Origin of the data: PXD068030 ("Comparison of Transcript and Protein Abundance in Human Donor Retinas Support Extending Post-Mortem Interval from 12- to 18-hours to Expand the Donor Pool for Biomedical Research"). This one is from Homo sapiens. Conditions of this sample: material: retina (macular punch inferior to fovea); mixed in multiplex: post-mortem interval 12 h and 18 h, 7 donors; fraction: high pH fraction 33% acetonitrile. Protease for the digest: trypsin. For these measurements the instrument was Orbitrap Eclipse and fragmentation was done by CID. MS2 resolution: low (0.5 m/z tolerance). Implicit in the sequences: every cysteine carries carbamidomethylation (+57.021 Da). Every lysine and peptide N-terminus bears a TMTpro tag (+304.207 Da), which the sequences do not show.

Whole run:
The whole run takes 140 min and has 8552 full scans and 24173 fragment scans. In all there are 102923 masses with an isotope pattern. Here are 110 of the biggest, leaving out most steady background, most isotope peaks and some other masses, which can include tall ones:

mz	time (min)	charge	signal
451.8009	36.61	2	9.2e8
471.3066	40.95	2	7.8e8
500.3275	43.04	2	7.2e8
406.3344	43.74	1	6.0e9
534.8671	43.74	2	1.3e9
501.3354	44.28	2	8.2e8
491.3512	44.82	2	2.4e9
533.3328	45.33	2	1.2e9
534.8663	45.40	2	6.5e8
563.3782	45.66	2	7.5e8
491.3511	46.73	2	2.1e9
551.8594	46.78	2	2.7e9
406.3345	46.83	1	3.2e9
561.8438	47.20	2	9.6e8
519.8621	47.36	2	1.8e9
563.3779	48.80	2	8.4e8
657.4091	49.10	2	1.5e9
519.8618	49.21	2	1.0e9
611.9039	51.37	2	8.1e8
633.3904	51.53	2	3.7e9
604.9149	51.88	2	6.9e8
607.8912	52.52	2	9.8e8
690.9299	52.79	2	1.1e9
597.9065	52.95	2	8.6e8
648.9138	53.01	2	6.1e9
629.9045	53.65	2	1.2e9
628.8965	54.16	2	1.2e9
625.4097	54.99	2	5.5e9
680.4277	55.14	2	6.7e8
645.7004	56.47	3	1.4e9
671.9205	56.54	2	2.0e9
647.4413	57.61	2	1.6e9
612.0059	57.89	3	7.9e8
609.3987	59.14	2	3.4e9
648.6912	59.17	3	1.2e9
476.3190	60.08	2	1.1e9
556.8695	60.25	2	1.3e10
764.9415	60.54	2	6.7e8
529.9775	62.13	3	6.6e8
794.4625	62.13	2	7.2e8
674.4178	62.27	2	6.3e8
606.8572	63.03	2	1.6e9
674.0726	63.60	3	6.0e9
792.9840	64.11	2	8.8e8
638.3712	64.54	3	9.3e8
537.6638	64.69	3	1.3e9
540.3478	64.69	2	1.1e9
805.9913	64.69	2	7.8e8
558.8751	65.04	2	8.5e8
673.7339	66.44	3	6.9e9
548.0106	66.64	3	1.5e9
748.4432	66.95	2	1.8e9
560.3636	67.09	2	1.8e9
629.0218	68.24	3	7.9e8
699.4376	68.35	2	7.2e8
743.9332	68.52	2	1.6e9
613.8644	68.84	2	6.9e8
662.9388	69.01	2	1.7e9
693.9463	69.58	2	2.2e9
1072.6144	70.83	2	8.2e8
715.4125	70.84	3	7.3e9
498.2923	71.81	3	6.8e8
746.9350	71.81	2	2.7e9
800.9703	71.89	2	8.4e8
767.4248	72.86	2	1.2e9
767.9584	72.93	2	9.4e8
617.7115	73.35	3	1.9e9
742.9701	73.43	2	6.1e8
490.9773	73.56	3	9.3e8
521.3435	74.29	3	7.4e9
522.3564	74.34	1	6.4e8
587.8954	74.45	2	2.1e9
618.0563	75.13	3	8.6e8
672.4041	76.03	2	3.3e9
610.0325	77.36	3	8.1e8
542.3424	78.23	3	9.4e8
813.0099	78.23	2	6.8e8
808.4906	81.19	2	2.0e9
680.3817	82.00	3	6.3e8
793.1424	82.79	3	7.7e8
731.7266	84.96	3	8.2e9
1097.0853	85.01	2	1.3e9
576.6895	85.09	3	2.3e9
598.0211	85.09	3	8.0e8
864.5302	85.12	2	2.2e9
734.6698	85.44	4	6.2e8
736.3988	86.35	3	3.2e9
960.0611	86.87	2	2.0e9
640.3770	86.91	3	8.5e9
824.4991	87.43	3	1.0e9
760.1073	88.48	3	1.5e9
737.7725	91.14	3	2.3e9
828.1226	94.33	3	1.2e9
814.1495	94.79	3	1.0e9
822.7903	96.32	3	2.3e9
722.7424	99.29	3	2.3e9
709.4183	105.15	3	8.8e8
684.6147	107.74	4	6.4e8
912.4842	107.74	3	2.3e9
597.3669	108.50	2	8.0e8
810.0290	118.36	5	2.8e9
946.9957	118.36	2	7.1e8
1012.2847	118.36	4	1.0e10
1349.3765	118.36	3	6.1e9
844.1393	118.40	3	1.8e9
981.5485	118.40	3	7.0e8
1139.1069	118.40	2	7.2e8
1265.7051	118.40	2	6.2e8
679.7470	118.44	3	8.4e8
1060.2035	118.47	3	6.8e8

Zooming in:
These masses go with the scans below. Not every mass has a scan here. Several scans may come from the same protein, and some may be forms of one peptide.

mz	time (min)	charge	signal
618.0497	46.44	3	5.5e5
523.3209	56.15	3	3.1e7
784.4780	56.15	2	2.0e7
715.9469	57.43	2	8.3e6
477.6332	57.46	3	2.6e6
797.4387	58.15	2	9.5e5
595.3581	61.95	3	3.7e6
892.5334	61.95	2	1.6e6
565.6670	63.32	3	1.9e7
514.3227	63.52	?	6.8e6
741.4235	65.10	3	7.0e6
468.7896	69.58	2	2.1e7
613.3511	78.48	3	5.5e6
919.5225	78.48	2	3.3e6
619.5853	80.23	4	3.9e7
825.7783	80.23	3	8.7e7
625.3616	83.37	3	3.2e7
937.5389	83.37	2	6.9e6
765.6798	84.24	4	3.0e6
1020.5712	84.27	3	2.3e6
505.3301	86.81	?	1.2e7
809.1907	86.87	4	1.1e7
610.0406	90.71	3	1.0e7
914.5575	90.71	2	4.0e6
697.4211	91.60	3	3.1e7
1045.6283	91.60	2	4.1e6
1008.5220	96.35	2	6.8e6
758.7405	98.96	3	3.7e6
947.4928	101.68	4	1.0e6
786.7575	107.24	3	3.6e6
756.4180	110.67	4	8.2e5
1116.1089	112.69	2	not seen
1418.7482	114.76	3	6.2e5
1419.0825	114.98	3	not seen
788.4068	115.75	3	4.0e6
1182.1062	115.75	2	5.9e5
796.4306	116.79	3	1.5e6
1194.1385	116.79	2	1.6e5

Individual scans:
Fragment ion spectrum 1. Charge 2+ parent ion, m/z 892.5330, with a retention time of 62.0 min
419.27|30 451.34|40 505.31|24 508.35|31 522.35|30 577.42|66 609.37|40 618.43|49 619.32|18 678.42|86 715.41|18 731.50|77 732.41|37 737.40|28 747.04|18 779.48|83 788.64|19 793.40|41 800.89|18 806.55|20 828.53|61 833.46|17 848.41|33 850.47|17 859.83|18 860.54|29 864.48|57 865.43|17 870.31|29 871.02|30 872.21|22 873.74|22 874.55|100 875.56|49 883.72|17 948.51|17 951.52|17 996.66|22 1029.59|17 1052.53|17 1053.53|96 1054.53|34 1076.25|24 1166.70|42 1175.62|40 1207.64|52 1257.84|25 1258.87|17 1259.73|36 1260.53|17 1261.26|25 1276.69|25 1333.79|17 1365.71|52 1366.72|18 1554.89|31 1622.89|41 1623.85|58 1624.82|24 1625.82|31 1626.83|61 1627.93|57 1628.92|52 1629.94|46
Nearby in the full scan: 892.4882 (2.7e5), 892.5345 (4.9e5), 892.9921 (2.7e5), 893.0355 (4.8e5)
Interpretation: SLLIGCQVTGK
Est. probability: 99%
Close rivals: none found
Protein: ATP-sensitive inward rectifier potassium channel 10 (KCNJ10, P78508)
Peak labels: y7 (1053.53) | b4 (731.50) | b3 (618.43) | y8 (1166.70) | y3 (609.37) | y1 (451.34) | b8 (1175.62) | b4 M+1 (732.41) | b9-NH3 (1259.73) | y7 M+1 (1054.53) | y2 (508.35) | b9 (1276.69) | b2 (505.31) | y6 (996.66) | b5 (788.64) | b3 M+1 (619.32) | b6 (948.51) | b9-NH3 M+1 (1260.53) | b10 (1333.79) | p-H2O(2+) (883.72)

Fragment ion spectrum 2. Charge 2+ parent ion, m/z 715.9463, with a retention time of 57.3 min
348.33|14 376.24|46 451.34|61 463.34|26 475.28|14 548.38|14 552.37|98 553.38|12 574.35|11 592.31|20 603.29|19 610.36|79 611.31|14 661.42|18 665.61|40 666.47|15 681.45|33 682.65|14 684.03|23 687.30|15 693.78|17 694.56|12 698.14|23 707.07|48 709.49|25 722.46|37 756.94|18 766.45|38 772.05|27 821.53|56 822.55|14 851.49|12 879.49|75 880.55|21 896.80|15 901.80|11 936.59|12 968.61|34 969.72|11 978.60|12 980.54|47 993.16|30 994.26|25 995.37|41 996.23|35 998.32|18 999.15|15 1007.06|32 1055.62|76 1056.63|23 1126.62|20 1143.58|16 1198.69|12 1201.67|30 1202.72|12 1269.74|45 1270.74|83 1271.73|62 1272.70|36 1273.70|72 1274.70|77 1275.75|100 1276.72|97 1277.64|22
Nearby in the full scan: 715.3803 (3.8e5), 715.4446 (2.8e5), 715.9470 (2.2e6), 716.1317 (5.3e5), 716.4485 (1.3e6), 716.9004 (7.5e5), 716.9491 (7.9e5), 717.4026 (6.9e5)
Interpretation: ASFVGITK
Est. probability: 99%
Close rivals: none found
Protein: Synaptic vesicle glycoprotein 2B (SV2B, Q7L1I2)
Peak labels: y2 (552.37) | b3 (610.36) | y7 (1055.62) | b6 (879.49) | y1 (451.34) | y5 (821.53) | p-H2O(2+) (707.07) | b7 (980.54) | b1 (376.24) | y3 (665.61) | b5 (766.45) | y4 (722.46) | y6 (968.61) | b2 (463.34) | b4 (709.49) | y7 M+1 (1056.63) | b6 M+1 (880.55) | b3-H2O (592.31) | y3 M+1 (666.47) | b3 M+1 (611.31) | a1 (348.33) | y5 M+1 (822.55) | a6 (851.49) | y2 M+1 (553.38) | y6 M+1 (969.72)

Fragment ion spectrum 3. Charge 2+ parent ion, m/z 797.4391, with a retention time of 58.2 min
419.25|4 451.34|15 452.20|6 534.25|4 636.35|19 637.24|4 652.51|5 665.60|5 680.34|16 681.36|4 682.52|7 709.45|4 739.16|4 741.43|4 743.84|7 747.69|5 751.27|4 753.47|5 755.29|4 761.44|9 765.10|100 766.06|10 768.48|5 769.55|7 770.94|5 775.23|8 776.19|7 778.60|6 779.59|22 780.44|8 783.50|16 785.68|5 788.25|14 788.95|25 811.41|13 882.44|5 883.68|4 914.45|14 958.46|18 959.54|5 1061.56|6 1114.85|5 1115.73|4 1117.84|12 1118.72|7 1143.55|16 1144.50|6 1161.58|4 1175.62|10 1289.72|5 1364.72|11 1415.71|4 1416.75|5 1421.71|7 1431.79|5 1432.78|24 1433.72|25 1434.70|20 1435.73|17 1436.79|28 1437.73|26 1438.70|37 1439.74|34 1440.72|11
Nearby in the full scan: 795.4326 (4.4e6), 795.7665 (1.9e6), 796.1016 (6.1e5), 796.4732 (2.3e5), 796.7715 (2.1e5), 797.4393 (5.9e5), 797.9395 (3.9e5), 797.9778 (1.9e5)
Interpretation: NNFMFGQK
Est. probability: 99%
Close rivals: none found
Protein: Heterogeneous nuclear ribonucleoprotein L (HNRNPL, P14866)
Peak labels: y3 (636.35) | b5 (958.46) | b3 (680.34) | b7 (1143.55) | y4 (783.50) | y1 (451.34) | p-H2O(2+) (788.25) | y5 (914.45) | b4 (811.41) | y7 (1175.62) | b7 M+1 (1144.50) | y6 (1061.56) | y1 M+1 (452.20) | b5 M+1 (959.54) | a3 (652.51) | y3 M+1 (637.24) | b1 (419.25) | b3 M+1 (681.36)

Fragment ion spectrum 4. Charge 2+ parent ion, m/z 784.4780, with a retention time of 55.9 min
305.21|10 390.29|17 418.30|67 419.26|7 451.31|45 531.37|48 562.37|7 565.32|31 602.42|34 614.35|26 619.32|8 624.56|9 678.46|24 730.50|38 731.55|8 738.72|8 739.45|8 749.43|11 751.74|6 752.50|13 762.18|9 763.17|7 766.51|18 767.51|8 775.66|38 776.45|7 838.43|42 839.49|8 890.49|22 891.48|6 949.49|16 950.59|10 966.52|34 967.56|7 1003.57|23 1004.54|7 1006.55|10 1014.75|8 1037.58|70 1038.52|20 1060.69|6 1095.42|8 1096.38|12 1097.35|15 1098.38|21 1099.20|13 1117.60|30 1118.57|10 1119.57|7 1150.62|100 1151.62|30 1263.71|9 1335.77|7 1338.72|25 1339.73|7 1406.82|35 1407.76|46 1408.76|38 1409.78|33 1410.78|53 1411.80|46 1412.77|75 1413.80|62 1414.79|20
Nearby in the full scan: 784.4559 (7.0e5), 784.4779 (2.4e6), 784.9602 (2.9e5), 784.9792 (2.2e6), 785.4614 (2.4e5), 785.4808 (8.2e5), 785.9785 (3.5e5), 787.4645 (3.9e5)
Interpretation: IIAQCLNK
Est. probability: 99%
Close rivals: none found
Protein: NADH dehydrogenase [ubiquinone] iron-sulfur protein 2, mitochondrial (NDUFS2, O75306)
Peak labels: y7 (1150.62) | y6 (1037.58) | b1 (418.30) | b2 (531.37) | y1 (451.31) | y4 (838.43) | b4 (730.50) | p-H2O(2+) (775.66) | y5 (966.52) | b3 (602.42) | y2 (565.32) | b7 (1117.60) | y7 M+1 (1151.62) | y3 (678.46) | b6 (1003.57) | b5 (890.49) | y6 M+1 (1038.52) | a1 (390.29) | y5-NH3 (949.49) | y5-NH3 M+1 (950.59) | b7 M+1 (1118.57) | y4 M+1 (839.49) | b4 M+1 (731.55) | y5 M+1 (967.56) | b6 M+1 (1004.54) | b1 M+1 (419.26) | b5 M+1 (891.48)

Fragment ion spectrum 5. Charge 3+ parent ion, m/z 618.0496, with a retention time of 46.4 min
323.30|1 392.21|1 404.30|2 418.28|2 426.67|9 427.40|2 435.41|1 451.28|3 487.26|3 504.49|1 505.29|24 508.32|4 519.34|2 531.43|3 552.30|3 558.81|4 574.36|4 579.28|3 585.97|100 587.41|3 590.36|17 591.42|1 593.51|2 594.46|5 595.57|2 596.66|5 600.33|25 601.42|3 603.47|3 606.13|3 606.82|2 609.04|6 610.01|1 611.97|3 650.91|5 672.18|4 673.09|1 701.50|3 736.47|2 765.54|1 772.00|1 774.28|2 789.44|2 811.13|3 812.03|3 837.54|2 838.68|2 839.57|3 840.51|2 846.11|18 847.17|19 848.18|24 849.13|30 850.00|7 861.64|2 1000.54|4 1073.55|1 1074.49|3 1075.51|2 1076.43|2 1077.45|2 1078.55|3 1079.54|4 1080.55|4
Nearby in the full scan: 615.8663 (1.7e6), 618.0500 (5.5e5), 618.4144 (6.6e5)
Interpretation: KDYTALTK
Est. probability: 98%
Close rivals: none found
Protein: Transcriptional regulator ATRX (ATRX, P46100)
Peak labels: b2(2+) (426.67) | b5(2+) (594.46) | b6(2+) (650.91) | b3(2+) (508.32) | y6 (1000.54) | y2 (552.30) | b7(2+) (701.50) | y1 (451.28) | y5 (837.54)

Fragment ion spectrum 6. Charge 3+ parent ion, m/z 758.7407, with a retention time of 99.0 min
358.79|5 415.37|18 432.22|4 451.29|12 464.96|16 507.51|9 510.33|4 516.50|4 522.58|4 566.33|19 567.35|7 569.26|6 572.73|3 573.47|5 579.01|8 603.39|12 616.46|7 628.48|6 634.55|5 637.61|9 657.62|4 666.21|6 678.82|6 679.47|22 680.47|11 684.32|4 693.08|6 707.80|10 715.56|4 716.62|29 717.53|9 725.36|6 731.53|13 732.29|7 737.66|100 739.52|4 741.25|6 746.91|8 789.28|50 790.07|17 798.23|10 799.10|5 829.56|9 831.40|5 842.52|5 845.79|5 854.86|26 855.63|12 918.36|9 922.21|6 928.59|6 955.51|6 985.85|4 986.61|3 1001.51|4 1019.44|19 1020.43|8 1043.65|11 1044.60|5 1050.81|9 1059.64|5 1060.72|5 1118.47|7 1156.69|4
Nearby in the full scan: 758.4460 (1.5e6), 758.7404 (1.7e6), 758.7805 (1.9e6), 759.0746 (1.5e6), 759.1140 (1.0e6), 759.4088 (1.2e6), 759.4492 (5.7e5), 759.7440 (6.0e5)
Interpretation: GLQLLVDLVTSM(ox)DHQER
Est. probability: 99%
Close rivals: none found
Protein: 1-phosphatidylinositol 4,5-bisphosphate phosphodiesterase delta-4 (PLCD4, Q9BRC7)
Peak labels: b4 (716.62) | y8 (1019.44) | b6(2+) (464.96) | b3 (603.39) | b7 (1043.65) | b4 M+1 (717.53) | y7 (918.36) | b16(2+) (1050.81) | b5 (829.56) | y8 M+1 (1020.43) | b8(2+) (579.01) | y9 (1118.47) | y10(2+) (616.46) | b9(2+) (628.48) | b14(2+) (922.21) | y4 (569.26) | b6 (928.59) | b7 M+1 (1044.60) | y6 (831.40) | y8(2+) (510.33) | b8 (1156.69) | y5 (684.32) | y3 (432.22)

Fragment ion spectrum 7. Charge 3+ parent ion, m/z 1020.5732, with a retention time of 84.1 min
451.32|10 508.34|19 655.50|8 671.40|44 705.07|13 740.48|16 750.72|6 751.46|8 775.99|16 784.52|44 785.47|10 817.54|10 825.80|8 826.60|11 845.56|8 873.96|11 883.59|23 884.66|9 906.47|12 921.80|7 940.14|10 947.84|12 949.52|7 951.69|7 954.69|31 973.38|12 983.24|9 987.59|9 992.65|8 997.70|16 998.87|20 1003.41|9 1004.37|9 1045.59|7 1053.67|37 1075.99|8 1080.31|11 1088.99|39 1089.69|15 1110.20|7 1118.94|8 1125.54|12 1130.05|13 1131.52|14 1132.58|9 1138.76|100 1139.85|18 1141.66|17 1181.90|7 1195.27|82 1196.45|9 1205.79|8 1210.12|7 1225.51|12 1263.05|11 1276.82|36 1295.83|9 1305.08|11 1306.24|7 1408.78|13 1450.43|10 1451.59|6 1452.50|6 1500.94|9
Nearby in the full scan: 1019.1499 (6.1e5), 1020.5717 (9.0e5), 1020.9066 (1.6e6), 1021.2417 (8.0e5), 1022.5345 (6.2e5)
Interpretation: ESTLGPDHPAVAATLNNLAVLYGK
Est. probability: 99%
Close rivals: none found
Protein: Kinesin light chain 4 (KLC4, Q9NSK0)
Peak labels: b20(2+) (1138.76) | b21(2+) (1195.27) | y4 (784.52) | y3 (671.40) | b19(2+) (1088.99) | b18(2+) (1053.67) | b22(2+) (1276.82) | y6 (954.69) | y5 (883.59) | y2 (508.34) | b8 (1141.66) | b13(2+) or y20(3+) (775.99) | b12(2+) (740.48) | b11 or y10 (1408.78) | b11(2+) or y10(2+) (705.07) | b15-H2O(2+) (873.96) | b19-H2O(2+) (1080.31) | b14(2+) or y13(2+) (826.60) | b14-H2O(2+) or y13-H2O(2+) (817.54) | b16(2+) (940.14) | y1 (451.32) | y4 M+1 (785.47) | y9 (1295.83) | y5 M+1 (884.66) | b10(2+) (655.50) | y8 (1181.90)

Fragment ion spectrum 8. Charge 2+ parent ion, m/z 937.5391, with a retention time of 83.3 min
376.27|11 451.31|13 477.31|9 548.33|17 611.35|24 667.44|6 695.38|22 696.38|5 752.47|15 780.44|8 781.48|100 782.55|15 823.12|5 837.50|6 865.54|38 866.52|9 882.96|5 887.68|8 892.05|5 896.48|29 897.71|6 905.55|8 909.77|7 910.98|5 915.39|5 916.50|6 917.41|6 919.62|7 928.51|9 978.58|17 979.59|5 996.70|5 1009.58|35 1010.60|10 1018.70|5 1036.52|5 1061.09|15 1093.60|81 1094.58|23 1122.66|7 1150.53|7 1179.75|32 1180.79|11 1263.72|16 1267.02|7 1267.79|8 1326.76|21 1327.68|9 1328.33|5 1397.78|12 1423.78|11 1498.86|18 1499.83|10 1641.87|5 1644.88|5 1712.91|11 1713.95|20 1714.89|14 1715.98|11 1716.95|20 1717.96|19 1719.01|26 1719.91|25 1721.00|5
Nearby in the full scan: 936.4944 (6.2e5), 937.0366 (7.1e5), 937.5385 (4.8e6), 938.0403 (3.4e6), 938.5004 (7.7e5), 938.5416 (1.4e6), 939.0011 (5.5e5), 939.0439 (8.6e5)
Interpretation: ATAFGILN(deam)GLCK
Est. probability: 99%
Close rivals: none found
Protein: Synaptic vesicle glycoprotein 2B (SV2B, Q7L1I2)
Peak labels: y4 (781.48) | b8 (1093.60) | b6 (865.54) | y6 (1009.58) | y8 (1179.75) | y5 (896.48) | y2 (611.35) | b8 M+1 (1094.58) | b4 (695.38) | y9 (1326.76) | y11 (1498.86) | b7 (978.58) | b3 (548.33) | b10 (1263.72) | y4 M+1 (782.55) | b5 (752.47) | y1 (451.31) | y10 (1397.78) | b11 (1423.78) | y8 M+1 (1180.79) | b1 (376.27) | y6 M+1 (1010.60) | y11 M+1 (1499.83) | y9 M+1 (1327.68) | b6 M+1 (866.52) | p-H2O(2+) (928.51) | b2 (477.31) | b9 (1150.53) | a6 (837.50) | a4 (667.44) | b4 M+1 (696.38) | b7 M+1 (979.59)

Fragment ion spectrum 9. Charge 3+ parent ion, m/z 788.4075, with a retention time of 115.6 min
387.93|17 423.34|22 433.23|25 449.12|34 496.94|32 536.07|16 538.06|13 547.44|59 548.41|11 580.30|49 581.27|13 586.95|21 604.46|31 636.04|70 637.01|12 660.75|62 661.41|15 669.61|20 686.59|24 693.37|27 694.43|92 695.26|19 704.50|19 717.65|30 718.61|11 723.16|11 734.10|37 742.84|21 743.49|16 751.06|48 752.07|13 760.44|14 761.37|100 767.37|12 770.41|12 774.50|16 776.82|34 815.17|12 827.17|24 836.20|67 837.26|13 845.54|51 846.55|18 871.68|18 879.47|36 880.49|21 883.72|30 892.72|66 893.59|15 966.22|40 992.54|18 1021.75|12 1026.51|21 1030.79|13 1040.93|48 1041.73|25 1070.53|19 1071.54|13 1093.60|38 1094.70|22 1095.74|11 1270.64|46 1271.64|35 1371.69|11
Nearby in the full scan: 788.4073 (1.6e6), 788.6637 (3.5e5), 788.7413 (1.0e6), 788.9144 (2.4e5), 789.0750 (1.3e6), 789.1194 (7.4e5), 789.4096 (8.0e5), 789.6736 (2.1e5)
Interpretation: ALDLGAM(ox)TPFFWLFEER
Est. probability: 99%
Close rivals: none found
Protein: NADH dehydrogenase [ubiquinone] iron-sulfur protein 2, mitochondrial (NDUFS2, O75306)
Peak labels: y9(2+) (636.04) | b12(2+) (836.20) | b13(2+) (892.72) | b8(2+) (547.44) | b6 (845.54) | y4 (580.30) | y9 (1270.64) | b14(2+) (966.22) | b8 (1093.60) | b11-H2O(2+) (734.10) | y6 (879.47) | y9 M+1 (1271.64) | b3 (604.46) | b13-H2O(2+) (883.72) | y5 (693.37) | y3 (433.23) | b12-H2O(2+) (827.17) | y10(2+) (686.59) | b8 M+1 (1094.70) | b11(2+) (742.84) | y7 (1026.51) | b9-H2O(2+) (586.95) | b10(2+) (669.61) | b7 (992.54) | b6 M+1 (846.55) | b5(2+) (387.93) | b5 (774.50) | y4 M+1 (581.27) | b15(2+) (1030.79) | b15-H2O(2+) (1021.75) | y10 (1371.69)

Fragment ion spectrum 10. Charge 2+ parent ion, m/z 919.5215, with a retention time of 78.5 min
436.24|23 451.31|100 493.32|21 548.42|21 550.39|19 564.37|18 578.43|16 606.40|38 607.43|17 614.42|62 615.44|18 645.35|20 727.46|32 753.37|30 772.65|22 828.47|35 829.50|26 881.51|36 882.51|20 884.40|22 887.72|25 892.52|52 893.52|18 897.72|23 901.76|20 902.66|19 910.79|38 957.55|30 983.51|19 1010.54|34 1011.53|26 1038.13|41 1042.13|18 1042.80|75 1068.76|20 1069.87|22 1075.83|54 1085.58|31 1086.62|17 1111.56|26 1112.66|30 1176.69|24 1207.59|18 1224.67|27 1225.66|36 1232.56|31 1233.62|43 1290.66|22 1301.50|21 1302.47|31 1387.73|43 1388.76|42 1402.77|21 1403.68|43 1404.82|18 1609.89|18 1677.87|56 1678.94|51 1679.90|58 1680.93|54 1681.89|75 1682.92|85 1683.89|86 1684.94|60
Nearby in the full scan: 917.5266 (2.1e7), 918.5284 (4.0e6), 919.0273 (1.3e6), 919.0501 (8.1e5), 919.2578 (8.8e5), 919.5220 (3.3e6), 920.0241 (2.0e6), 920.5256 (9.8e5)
Interpretation: MGIFQETLYK
Est. probability: 99%
Close rivals: none found
Protein: Nucleotide sugar transporter SLC35B4 (SLC35B4, Q969S0)
Peak labels: y1 (451.31) | y2 (614.42) | b9 (1387.73) | b9 M+1 (1388.76) | p-H2O(2+) (910.79) | b3 (606.40) | b5 (881.51) | y4 (828.47) | b6 (1010.54) | y3 (727.46) | y7 (1232.56) | y6 (1085.58) | y5 (957.55) | b4 (753.37) | b8 (1224.67) | b7 (1111.56) | b6 M+1 (1011.53) | b1 (436.24) | y9 (1402.77) | b2 (493.32) | b5 M+1 (882.51) | b8-NH3 (1207.59) | y2 M+1 (615.44) | y6 M+1 (1086.62) | b3 M+1 (607.43) | a3 (578.43)

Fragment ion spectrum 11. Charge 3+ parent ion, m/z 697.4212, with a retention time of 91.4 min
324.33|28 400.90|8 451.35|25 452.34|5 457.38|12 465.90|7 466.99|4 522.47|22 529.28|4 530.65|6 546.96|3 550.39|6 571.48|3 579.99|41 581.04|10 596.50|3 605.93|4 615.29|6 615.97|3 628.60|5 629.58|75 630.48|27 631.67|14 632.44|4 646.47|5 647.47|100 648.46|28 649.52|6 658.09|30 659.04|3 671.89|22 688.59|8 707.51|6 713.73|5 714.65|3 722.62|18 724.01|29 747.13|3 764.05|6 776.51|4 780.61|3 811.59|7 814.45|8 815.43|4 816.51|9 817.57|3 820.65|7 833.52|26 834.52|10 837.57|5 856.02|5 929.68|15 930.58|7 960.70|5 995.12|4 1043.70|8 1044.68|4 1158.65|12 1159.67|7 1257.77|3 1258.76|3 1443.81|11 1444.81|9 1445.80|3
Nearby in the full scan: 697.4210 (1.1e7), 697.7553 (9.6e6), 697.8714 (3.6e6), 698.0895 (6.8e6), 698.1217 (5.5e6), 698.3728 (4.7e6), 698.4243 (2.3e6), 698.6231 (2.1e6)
Interpretation: VLIWNLDVGEPVK
Est. probability: 99%
Close rivals: none found
Protein: Coronin-2B (CORO2B, Q9UQ03)
Peak labels: y3 (647.47) | b8(2+) (629.58) | b7(2+) (579.99) | b9(2+) (658.09) | y3 M+1 (648.46) | y3(2+) (324.33) | y5 (833.52) | y1 (451.35) | b6(2+) (522.47) | b10(2+) (722.62) | b7 (1158.65) | b10 (1443.81) | y5 M+1 (834.52) | b4 (816.51) | b10 M+1 (1444.81) | b6 (1043.70) | b12(2+) (820.65) | b12-H2O(2+) (811.59) | b7 M+1 (1159.67) | y2 (550.39) | y1 M+1 (452.34) | b6 M+1 (1044.68) | y4 (776.51) | b8 (1257.77) | b8 M+1 (1258.76) | b4 M+1 (817.57)

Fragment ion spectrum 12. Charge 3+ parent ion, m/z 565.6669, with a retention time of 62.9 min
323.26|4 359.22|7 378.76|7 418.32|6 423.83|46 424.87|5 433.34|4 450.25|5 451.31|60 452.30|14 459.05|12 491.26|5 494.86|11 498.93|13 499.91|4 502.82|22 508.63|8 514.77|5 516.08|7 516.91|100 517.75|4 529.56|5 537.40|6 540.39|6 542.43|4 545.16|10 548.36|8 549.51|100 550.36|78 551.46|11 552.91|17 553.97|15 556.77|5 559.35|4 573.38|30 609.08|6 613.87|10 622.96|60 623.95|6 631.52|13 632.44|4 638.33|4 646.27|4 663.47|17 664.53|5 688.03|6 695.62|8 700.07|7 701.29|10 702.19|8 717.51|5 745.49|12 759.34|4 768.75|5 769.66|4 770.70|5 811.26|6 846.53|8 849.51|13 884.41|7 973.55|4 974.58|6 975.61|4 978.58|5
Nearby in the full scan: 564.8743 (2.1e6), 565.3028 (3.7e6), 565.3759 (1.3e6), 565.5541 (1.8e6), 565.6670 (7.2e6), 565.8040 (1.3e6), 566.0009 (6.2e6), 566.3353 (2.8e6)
Interpretation: QHFEWLVK
Est. probability: 99%
Close rivals: none found
Protein: Prolyl endopeptidase (PREP, P48147)
Peak labels: b5(2+) (516.91) | y2 (550.36) | y1 (451.31) | b7(2+) (622.96) | b4(2+) (423.83) | b6(2+) (573.38) | y3 (663.47) | y1 M+1 (452.30) | y4 (849.51) | y2 M+1 (551.46) | b7-H2O(2+) (613.87) | b4 (846.53) | y5 (978.58) | y3 M+1 (664.53) | b3 (717.51)

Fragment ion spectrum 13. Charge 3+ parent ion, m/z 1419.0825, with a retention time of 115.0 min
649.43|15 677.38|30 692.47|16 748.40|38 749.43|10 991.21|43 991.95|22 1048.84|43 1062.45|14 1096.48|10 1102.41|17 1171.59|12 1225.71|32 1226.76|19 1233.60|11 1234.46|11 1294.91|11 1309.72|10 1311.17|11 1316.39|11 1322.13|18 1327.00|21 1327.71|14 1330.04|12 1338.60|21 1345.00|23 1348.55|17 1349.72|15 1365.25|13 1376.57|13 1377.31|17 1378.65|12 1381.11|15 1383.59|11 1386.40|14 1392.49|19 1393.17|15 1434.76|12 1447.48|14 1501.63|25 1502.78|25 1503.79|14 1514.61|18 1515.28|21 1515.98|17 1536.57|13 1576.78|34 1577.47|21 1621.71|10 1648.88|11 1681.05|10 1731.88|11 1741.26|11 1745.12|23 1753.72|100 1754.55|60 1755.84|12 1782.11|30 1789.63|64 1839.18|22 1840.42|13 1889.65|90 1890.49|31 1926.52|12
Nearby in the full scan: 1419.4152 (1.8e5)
Interpretation: GDTVAPGAEGLLNLRPDDFVFYVGGYPSTFTPPPLLR isolated at M+2
Est. probability: 85%
Close rivals: none found
Protein: Laminin subunit alpha-5 (LAMA5, O15230)
Peak labels: y32(2+) (1753.72) | b17(2+) (991.21) | b18(2+) (1048.84) | b5 (748.40) | y28(2+) (1576.78) | y11 (1225.71) | b4 (677.38) | y14 (1502.78) | b22(2+) (1327.00) | y11 M+1 (1226.76) | b9 (1102.41) | y6 (692.47) | y14 M+1 (1503.79) | b23(2+) (1376.57) | b20(2+) (1171.59) | y25(2+) (1434.76) | b5 M+1 (749.43)

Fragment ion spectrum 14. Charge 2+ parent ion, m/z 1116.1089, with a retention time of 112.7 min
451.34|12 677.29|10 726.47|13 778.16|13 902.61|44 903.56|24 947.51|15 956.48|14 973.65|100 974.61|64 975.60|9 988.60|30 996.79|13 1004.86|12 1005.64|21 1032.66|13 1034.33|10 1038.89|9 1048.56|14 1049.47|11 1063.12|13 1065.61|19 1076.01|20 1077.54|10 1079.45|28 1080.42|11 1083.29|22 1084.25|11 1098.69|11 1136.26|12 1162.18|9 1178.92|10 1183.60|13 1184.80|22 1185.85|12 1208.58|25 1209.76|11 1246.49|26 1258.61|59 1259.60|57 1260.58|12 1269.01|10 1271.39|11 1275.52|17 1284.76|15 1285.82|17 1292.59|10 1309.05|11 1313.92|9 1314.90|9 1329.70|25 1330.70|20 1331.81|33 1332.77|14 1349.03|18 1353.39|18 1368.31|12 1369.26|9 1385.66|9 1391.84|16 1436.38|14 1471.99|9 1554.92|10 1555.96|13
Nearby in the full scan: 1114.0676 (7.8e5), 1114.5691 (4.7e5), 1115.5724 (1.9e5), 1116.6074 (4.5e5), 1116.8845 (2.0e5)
Interpretation: LALSNVAPLTGNVYSGFGF
Est. probability: 65%
Close rivals: none found
Protein: Laminin subunit alpha-5 (LAMA5, O15230), if the peptide is right
Peak labels: b7 (973.65) | b7 M+1 (974.61) | y12 (1258.61) | y12 M+1 (1259.60) | b6 (902.61) | y13 (1329.70) | b6 M+1 (903.56) | y13 M+1 (1330.70) | b10 (1284.76) | y9 (947.51) | y10 (1048.56) | y10 M+1 (1049.47) | y6 (677.29) | b13 (1554.92)

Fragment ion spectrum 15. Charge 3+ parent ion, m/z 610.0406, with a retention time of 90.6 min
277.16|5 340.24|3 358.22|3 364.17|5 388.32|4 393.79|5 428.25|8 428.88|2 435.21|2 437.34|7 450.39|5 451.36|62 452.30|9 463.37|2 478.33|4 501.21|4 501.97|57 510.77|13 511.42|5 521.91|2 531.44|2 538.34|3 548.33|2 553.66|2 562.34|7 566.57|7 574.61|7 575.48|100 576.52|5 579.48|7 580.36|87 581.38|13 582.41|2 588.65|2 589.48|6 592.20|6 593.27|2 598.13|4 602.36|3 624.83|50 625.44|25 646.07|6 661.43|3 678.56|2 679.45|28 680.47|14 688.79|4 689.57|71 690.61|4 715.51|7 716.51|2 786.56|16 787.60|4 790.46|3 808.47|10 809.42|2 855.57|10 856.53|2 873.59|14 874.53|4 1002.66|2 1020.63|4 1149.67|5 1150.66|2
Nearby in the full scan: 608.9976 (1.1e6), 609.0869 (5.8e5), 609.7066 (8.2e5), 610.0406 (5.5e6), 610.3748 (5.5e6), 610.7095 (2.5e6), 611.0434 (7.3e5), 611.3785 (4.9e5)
Interpretation: ILALASFEVEK
Est. probability: 99%
Close rivals: none found
Protein: Protein LZIC (LZIC, Q8WZA0)
Peak labels: b8(2+) (575.48) | y2 (580.36) | b10(2+) (689.57) | y1 (451.36) | b7-H2O(2+) (501.97) | b9(2+) (624.83) | y3 (679.45) | b5 (786.56) | y3 M+1 (680.47) | b6 (873.59) | b7(2+) (510.77) | y2 M+1 (581.38) | b6-H2O (855.57) | y4 (808.47) | y1 M+1 (452.30) | b6-H2O(2+) (428.25) | b6(2+) (437.34) | b4 (715.51) | y2-H2O (562.34) | b8 (1149.67) | b5(2+) (393.79) | b6 M+1 (874.53) | b7 (1020.63) | b5 M+1 (787.60) | y5(2+) (478.33) | y3(2+) (340.24) | y3-H2O (661.43) | b3 (602.36) | y4-H2O (790.46) | y6(2+) (521.91) | b6-H2O M+1 (856.53) | b8 M+1 (1150.66) | b7-H2O (1002.66) | y4 M+1 (809.42) | b2 (531.44) | b4 M+1 (716.51)

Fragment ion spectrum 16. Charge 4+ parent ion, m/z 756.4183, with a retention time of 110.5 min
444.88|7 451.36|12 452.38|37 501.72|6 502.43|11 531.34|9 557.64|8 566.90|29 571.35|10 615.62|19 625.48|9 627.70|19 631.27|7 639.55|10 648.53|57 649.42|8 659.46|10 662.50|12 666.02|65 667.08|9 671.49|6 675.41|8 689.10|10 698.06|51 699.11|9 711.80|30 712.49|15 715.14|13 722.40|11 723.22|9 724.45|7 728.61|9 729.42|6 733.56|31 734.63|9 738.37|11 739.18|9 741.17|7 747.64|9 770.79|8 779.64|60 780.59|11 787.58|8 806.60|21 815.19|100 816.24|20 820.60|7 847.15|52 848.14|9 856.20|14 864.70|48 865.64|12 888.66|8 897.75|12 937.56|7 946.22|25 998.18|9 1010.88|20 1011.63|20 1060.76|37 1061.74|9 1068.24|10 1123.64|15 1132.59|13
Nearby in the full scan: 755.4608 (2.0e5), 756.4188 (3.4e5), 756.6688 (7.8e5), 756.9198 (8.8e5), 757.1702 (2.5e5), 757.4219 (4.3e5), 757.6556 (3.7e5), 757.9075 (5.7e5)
Interpretation: LLQQTDEYVANLTNLVWEHK
Est. probability: 99%
Close rivals: none found
Protein: SWI/SNF-related matrix-associated actin-dependent regulator of chromatin subfamily A member 2 (SMARCA2, P51531)
Peak labels: y11(2+) (815.19) | y8(2+) (666.02) | y10(2+) (779.64) | b8(2+) (648.53) | b12(2+) (847.15) | b9(2+) (698.06) | y12(2+) (864.70) | b16(2+) (1060.76) | y4(2+) (452.38) | b10(2+) (733.56) | y13(2+) (946.22) | y14(2+) or b15(2+) (1010.88) | b7 (1132.59) | y1 (451.36) | b13(2+) (897.75) | b3 (659.46) | y15(2+) (1068.24) | b2 (531.34) | b4 (787.58) | b5 or b13-H2O(2+) (888.66) | b5(2+) (444.88) | y5(2+) (501.72)

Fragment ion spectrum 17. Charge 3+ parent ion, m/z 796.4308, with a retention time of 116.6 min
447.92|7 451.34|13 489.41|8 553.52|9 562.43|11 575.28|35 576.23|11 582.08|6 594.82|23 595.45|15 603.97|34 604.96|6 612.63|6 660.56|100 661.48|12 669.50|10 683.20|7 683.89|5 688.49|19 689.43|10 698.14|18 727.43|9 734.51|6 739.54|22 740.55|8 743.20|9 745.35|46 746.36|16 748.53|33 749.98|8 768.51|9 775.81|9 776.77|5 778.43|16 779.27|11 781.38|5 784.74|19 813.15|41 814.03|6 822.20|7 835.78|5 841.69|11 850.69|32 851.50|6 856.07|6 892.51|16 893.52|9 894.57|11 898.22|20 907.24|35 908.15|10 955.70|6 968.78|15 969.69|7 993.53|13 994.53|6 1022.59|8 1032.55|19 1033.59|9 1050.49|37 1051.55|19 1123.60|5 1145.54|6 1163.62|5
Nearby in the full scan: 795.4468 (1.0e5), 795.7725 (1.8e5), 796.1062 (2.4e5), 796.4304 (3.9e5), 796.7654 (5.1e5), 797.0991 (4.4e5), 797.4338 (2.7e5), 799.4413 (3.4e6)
Interpretation: LFSEIQTTLGTFGLN(deam)GLDR
Est. probability: 85%
Close rivals: none found
Protein: WASH complex subunit 5 (WASHC5, Q12768)
Peak labels: b9-H2O(2+) (660.56) | y7 (745.35) | b12-H2O(2+) (813.15) | y10 (1050.49) | y5 (575.28) | b14(2+) (907.24) | b11(2+) (748.53) | b13(2+) (850.69) | b11-H2O(2+) (739.54) | b14-H2O(2+) (898.22) | y6 (688.49) | y10 M+1 (1051.55) | y10-H2O (1032.55) | b10(2+) (698.14) | y8 (892.51) | y7 M+1 (746.36) | y9 (993.53) | y5 M+1 (576.23) | b13-H2O(2+) (841.69) | b5 (894.57) | b9(2+) (669.50) | y6 M+1 (689.43) | y8 M+1 (893.52) | y10-H2O M+1 (1033.59) | y7-H2O (727.43) | b6 (1022.59) | b12(2+) (822.20) | b15-H2O(2+) (955.70) | y9 M+1 (994.53) | b4 (781.38) | b7 (1123.60) | y11 (1163.62)

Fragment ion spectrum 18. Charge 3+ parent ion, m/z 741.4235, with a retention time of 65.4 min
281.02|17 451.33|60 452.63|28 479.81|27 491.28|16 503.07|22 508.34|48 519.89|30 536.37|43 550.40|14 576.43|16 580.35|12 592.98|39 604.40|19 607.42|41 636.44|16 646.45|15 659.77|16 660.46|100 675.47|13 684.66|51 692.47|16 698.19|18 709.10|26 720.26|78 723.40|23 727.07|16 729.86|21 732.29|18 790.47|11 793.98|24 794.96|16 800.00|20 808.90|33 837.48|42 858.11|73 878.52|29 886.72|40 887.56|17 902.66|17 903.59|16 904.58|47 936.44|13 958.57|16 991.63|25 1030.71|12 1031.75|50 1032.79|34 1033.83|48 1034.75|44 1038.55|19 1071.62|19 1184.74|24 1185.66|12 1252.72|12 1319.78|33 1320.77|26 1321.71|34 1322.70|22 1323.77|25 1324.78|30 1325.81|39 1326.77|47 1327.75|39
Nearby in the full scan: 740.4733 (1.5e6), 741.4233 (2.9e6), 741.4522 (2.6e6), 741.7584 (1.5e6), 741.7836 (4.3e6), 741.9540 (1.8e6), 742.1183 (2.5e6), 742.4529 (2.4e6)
Interpretation: QLNNLALLCQNQGK
Est. probability: 99%
Close rivals: none found
Protein: Kinesin light chain 4 (KLC4, Q9NSK0) (or a close relative)
Peak labels: b3 (660.46) | b12(2+) (858.11) | y1 (451.33) | y2 (508.34) | b7(2+) (536.37) | b13(2+) (886.72) | b8(2+) (592.98) | y6(2+) (519.89) | y5 (878.52) | b8 (1184.74) | b11(2+) (793.98) | y6 (1038.55) | b7 (1071.62) | y7(2+) (576.43) | y3 (636.44) | b6 (958.57) | y2-NH3 (491.28) | b8 M+1 (1185.66)

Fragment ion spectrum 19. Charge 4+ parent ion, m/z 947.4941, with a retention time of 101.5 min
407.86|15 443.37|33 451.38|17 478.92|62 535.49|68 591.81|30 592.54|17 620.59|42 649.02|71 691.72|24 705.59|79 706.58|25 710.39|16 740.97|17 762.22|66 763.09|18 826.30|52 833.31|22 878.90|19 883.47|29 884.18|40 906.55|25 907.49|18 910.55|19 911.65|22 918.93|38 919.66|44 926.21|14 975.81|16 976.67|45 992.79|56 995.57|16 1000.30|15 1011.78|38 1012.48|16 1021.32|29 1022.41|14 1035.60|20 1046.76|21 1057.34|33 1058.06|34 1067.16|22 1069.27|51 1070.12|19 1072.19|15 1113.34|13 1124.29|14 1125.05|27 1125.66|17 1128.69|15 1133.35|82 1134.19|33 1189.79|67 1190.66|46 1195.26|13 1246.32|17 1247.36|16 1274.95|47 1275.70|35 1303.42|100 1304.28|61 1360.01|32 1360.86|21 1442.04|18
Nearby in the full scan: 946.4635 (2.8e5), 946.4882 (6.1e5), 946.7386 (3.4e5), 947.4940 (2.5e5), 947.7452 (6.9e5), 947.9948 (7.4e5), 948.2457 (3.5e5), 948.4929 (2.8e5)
Interpretation: LMHQAALLGGLIQDAPNYGWEVAQPVPHDWR
Est. probability: 99%
Close rivals: none found
Protein: Thioredoxin reductase 2, mitochondrial (TXNRD2, Q9NNW7)
Peak labels: y23(2+) (1303.42) | y19(2+) (1133.35) | b11(2+) (705.59) | b10(2+) (649.02) | b7(2+) (535.49) | y20(2+) (1189.79) | b12(2+) (762.22) | b6(2+) (478.92) | b13(2+) (826.30) | y18(2+) (1069.27) | y22(2+) (1274.95) | b9(2+) (620.59) | y17(2+) (1011.78) | b15(2+) (918.93) | b5(2+) (443.37) | y24(2+) (1360.01) | b8(2+) (591.81) | b14(2+) (883.47) | y7 (906.55) | y7 M+1 (907.49) | y21(2+) (1246.32) | b19-H2O(2+) (1125.66) | y5 (710.39) | y16(2+) (975.81) | b4(2+) (407.86) | y30(3+) or y19-H2O(2+) (1124.29)

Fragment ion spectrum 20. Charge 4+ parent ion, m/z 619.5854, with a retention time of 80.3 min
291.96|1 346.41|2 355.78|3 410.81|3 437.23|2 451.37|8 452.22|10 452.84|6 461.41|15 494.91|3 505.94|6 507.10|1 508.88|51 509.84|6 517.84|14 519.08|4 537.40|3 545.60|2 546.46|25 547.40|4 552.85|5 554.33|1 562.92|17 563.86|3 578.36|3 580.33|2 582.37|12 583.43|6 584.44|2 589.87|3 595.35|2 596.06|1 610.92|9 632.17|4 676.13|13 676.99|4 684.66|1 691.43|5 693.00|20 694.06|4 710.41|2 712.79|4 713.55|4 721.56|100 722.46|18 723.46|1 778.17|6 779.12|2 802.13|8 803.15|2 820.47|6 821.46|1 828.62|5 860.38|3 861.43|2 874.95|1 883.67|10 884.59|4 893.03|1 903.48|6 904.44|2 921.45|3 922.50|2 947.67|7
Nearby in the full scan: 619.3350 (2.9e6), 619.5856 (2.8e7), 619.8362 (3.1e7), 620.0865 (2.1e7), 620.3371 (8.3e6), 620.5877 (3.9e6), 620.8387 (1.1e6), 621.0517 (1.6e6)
Interpretation: SDALETLGFLNHYQMK
Est. probability: 99%
Close rivals: none found
Protein: Heterogeneous nuclear ribonucleoprotein L (HNRNPL, P14866)
Peak labels: y9(2+) (721.56) | b8(2+) (546.46) | y8(2+) (693.00) | y6(2+) (562.92) | b6(2+) (461.41) | b7(2+) (517.84) | y2 (582.37) | b13(2+) (883.67) | b9-H2O(2+) (610.92) | y1 (451.37) | b12(2+) (802.13) | b14(2+) (947.67) | b5 (820.47) | y10(2+) (778.17) | b6-H2O (903.48) | y2 M+1 (583.43) | b4 (691.43) | y11(2+) (828.62) | b3 (578.36) | b6 (921.45) | b6-H2O M+1 (904.44) | y3 (710.41) | b6 M+1 (922.50) | b5 M+1 (821.46)

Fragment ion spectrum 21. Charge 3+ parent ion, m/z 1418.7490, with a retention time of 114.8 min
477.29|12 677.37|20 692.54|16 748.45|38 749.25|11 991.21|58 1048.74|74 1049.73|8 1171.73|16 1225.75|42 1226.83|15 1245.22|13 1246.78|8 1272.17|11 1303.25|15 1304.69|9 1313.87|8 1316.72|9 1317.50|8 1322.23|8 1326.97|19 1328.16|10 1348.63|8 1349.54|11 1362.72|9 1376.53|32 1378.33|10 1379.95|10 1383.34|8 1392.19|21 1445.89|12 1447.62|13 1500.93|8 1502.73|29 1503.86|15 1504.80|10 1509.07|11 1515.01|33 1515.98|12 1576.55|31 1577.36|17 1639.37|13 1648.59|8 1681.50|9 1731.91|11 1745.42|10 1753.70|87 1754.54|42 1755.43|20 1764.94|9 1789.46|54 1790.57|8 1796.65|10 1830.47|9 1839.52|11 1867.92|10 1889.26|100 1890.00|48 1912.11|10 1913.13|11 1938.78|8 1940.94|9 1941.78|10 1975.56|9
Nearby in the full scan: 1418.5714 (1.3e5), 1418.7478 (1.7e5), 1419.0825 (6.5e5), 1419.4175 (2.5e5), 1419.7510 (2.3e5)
Interpretation: GDTVAPGAEGLLNLRPDDFVFYVGGYPSTFTPPPLLR isolated at M+1
Est. probability: 90%
Close rivals: none found
Protein: Laminin subunit alpha-5 (LAMA5, O15230)
Peak labels: y35(2+) (1889.26) | y32(2+) (1753.70) | b18(2+) (1048.74) | b17(2+) (991.21) | y11 (1225.75) | b5 (748.45) | b26(2+) (1515.01) | b23(2+) (1376.53) | y28(2+) (1576.55) | y14 (1502.73) | b4 (677.37) | b22(2+) (1326.97) | b20(2+) (1171.73) | y6 (692.54) | y11 M+1 (1226.83) | y14 M+1 (1503.86) | b21(2+) (1245.22) | b2 (477.29) | y13 (1445.89) | y17 M+1 (1913.13) | b5 M+1 (749.25) | y17 (1912.11) | y16 (1764.94) | b29-H2O(2+) (1648.59)

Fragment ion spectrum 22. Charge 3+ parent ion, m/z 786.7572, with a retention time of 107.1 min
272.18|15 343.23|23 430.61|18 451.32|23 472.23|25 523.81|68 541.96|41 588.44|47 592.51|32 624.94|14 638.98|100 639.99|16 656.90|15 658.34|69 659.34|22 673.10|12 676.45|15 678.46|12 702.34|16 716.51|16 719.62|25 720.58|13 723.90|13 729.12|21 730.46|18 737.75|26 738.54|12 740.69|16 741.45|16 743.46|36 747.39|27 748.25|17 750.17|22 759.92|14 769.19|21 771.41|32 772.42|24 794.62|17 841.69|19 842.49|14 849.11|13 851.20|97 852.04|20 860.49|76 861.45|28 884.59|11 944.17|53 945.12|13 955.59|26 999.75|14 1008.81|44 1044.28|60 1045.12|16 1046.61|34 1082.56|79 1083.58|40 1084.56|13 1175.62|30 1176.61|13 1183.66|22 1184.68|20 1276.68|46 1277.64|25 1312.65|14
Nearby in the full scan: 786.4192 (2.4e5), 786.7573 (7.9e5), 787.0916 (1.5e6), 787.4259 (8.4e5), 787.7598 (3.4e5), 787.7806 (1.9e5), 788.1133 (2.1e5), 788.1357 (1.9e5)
Interpretation: WQQLWETPTLLWEAPR
Est. probability: 99%
Close rivals: none found
Protein: Lipase maturation factor 2 (LMF2, Q9BU23)
Peak labels: b7(2+) (638.98) | b11(2+) (851.20) | y9 (1082.56) | b4 (860.49) | y5 (658.34) | b5(2+) (523.81) | b14(2+) (1044.28) | b12(2+) (944.17) | b6(2+) (588.44) | b7 (1276.68) | b13(2+) (1008.81) | y9(2+) (541.96) | y9 M+1 (1083.58) | b5 (1046.61) | y10(2+) (592.51) | y6 (771.41) | b6 (1175.62) | b4 M+1 (861.45) | b3 (747.39) | b9(2+) (737.75) | b7 M+1 (1277.64) | y4 (472.23) | y3 (343.23) | y5 M+1 (659.34) | y10 (1183.66) | y12(2+) (750.17) | b9-H2O(2+) (729.12) | y10 M+1 (1184.68) | b3-NH3 (730.46) | b3 M+1 (748.25) | b10(2+) (794.62) | y11(2+) (656.90) | y2 (272.18) | b13-H2O(2+) (999.75) | y11 (1312.65) | b6 M+1 (1176.61) | b8-H2O(2+) (678.46) | y7 (884.59)

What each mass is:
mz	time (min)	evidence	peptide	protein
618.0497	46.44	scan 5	KDYTALTK	ATRX
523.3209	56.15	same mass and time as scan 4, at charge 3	IIAQCLNK	NDUFS2
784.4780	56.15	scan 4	IIAQCLNK	NDUFS2
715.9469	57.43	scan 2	ASFVGITK	SV2B
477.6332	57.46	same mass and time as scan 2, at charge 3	ASFVGITK	SV2B
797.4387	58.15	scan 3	NNFMFGQK	HNRNPL
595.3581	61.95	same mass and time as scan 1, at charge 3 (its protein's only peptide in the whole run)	SLLIGCQVTGK	KCNJ10 (rests on one peptide)
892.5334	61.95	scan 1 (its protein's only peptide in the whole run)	SLLIGCQVTGK	KCNJ10 (rests on one peptide)
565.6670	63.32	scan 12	QHFEWLVK	PREP
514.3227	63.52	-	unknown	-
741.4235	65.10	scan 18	QLNNLALLCQNQGK	KLC4 (or a close relative)
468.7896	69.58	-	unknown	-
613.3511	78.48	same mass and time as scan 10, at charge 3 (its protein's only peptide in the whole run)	MGIFQETLYK	SLC35B4 (rests on one peptide)
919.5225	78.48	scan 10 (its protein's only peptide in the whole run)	MGIFQETLYK	SLC35B4 (rests on one peptide)
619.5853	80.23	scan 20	SDALETLGFLNHYQMK	HNRNPL
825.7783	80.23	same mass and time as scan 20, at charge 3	SDALETLGFLNHYQMK	HNRNPL
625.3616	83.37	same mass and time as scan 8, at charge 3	ATAFGILN(deam)GLCK	SV2B
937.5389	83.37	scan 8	ATAFGILN(deam)GLCK	SV2B
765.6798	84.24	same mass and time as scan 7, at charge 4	ESTLGPDHPAVAATLNNLAVLYGK	KLC4
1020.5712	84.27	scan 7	ESTLGPDHPAVAATLNNLAVLYGK	KLC4
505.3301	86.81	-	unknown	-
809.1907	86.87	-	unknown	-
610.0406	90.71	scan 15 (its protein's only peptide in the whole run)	ILALASFEVEK	LZIC (rests on one peptide)
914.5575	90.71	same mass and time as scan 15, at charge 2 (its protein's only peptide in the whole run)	ILALASFEVEK	LZIC (rests on one peptide)
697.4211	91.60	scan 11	VLIWNLDVGEPVK	CORO2B
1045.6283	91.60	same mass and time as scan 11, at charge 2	VLIWNLDVGEPVK	CORO2B
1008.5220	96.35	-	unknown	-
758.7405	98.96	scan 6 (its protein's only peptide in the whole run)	GLQLLVDLVTSM(ox)DHQER	PLCD4 (rests on one peptide)
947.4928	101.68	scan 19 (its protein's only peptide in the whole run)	LMHQAALLGGLIQDAPNYGWEVAQPVPHDWR	TXNRD2 (rests on one peptide)
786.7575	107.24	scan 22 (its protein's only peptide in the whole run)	WQQLWETPTLLWEAPR	LMF2 (rests on one peptide)
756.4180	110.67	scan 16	LLQQTDEYVANLTNLVWEHK	SMARCA2
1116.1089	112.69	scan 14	LALSNVAPLTGNVYSGFGF (uncertain)	LAMA5, if the peptide is right
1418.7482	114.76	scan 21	GDTVAPGAEGLLNLRPDDFVFYVGGYPSTFTPPPLLR isolated at M+1	LAMA5
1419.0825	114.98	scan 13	GDTVAPGAEGLLNLRPDDFVFYVGGYPSTFTPPPLLR isolated at M+2	LAMA5
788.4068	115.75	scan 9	ALDLGAM(ox)TPFFWLFEER	NDUFS2
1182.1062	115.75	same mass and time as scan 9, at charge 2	ALDLGAM(ox)TPFFWLFEER	NDUFS2
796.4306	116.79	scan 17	LFSEIQTTLGTFGLN(deam)GLDR	WASHC5
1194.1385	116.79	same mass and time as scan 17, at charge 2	LFSEIQTTLGTFGLN(deam)GLDR	WASHC5

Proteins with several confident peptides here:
- Scans 2 and 8: 2 peptides of Synaptic vesicle glycoprotein 2B (SV2B, Q7L1I2). These scans cover residues 624-635 and 646-653 of its 683 residues.
- Scans 3 and 20: 2 peptides of Heterogeneous nuclear ribonucleoprotein L (HNRNPL, P14866). These scans cover residues 441-448 and 553-568 of its 589 residues.
- Scans 4 and 9: 2 peptides of NADH dehydrogenase [ubiquinone] iron-sulfur protein 2, mitochondrial (NDUFS2, O75306). These scans cover residues 191-207 and 343-350 of its 463 residues.
- Scans 7 and 18: 2 peptides of Kinesin light chain 4 (KLC4, Q9NSK0). These scans cover residues 284-307 and 339-352 of its 619 residues. 1 of the peptides could also come from a close relative.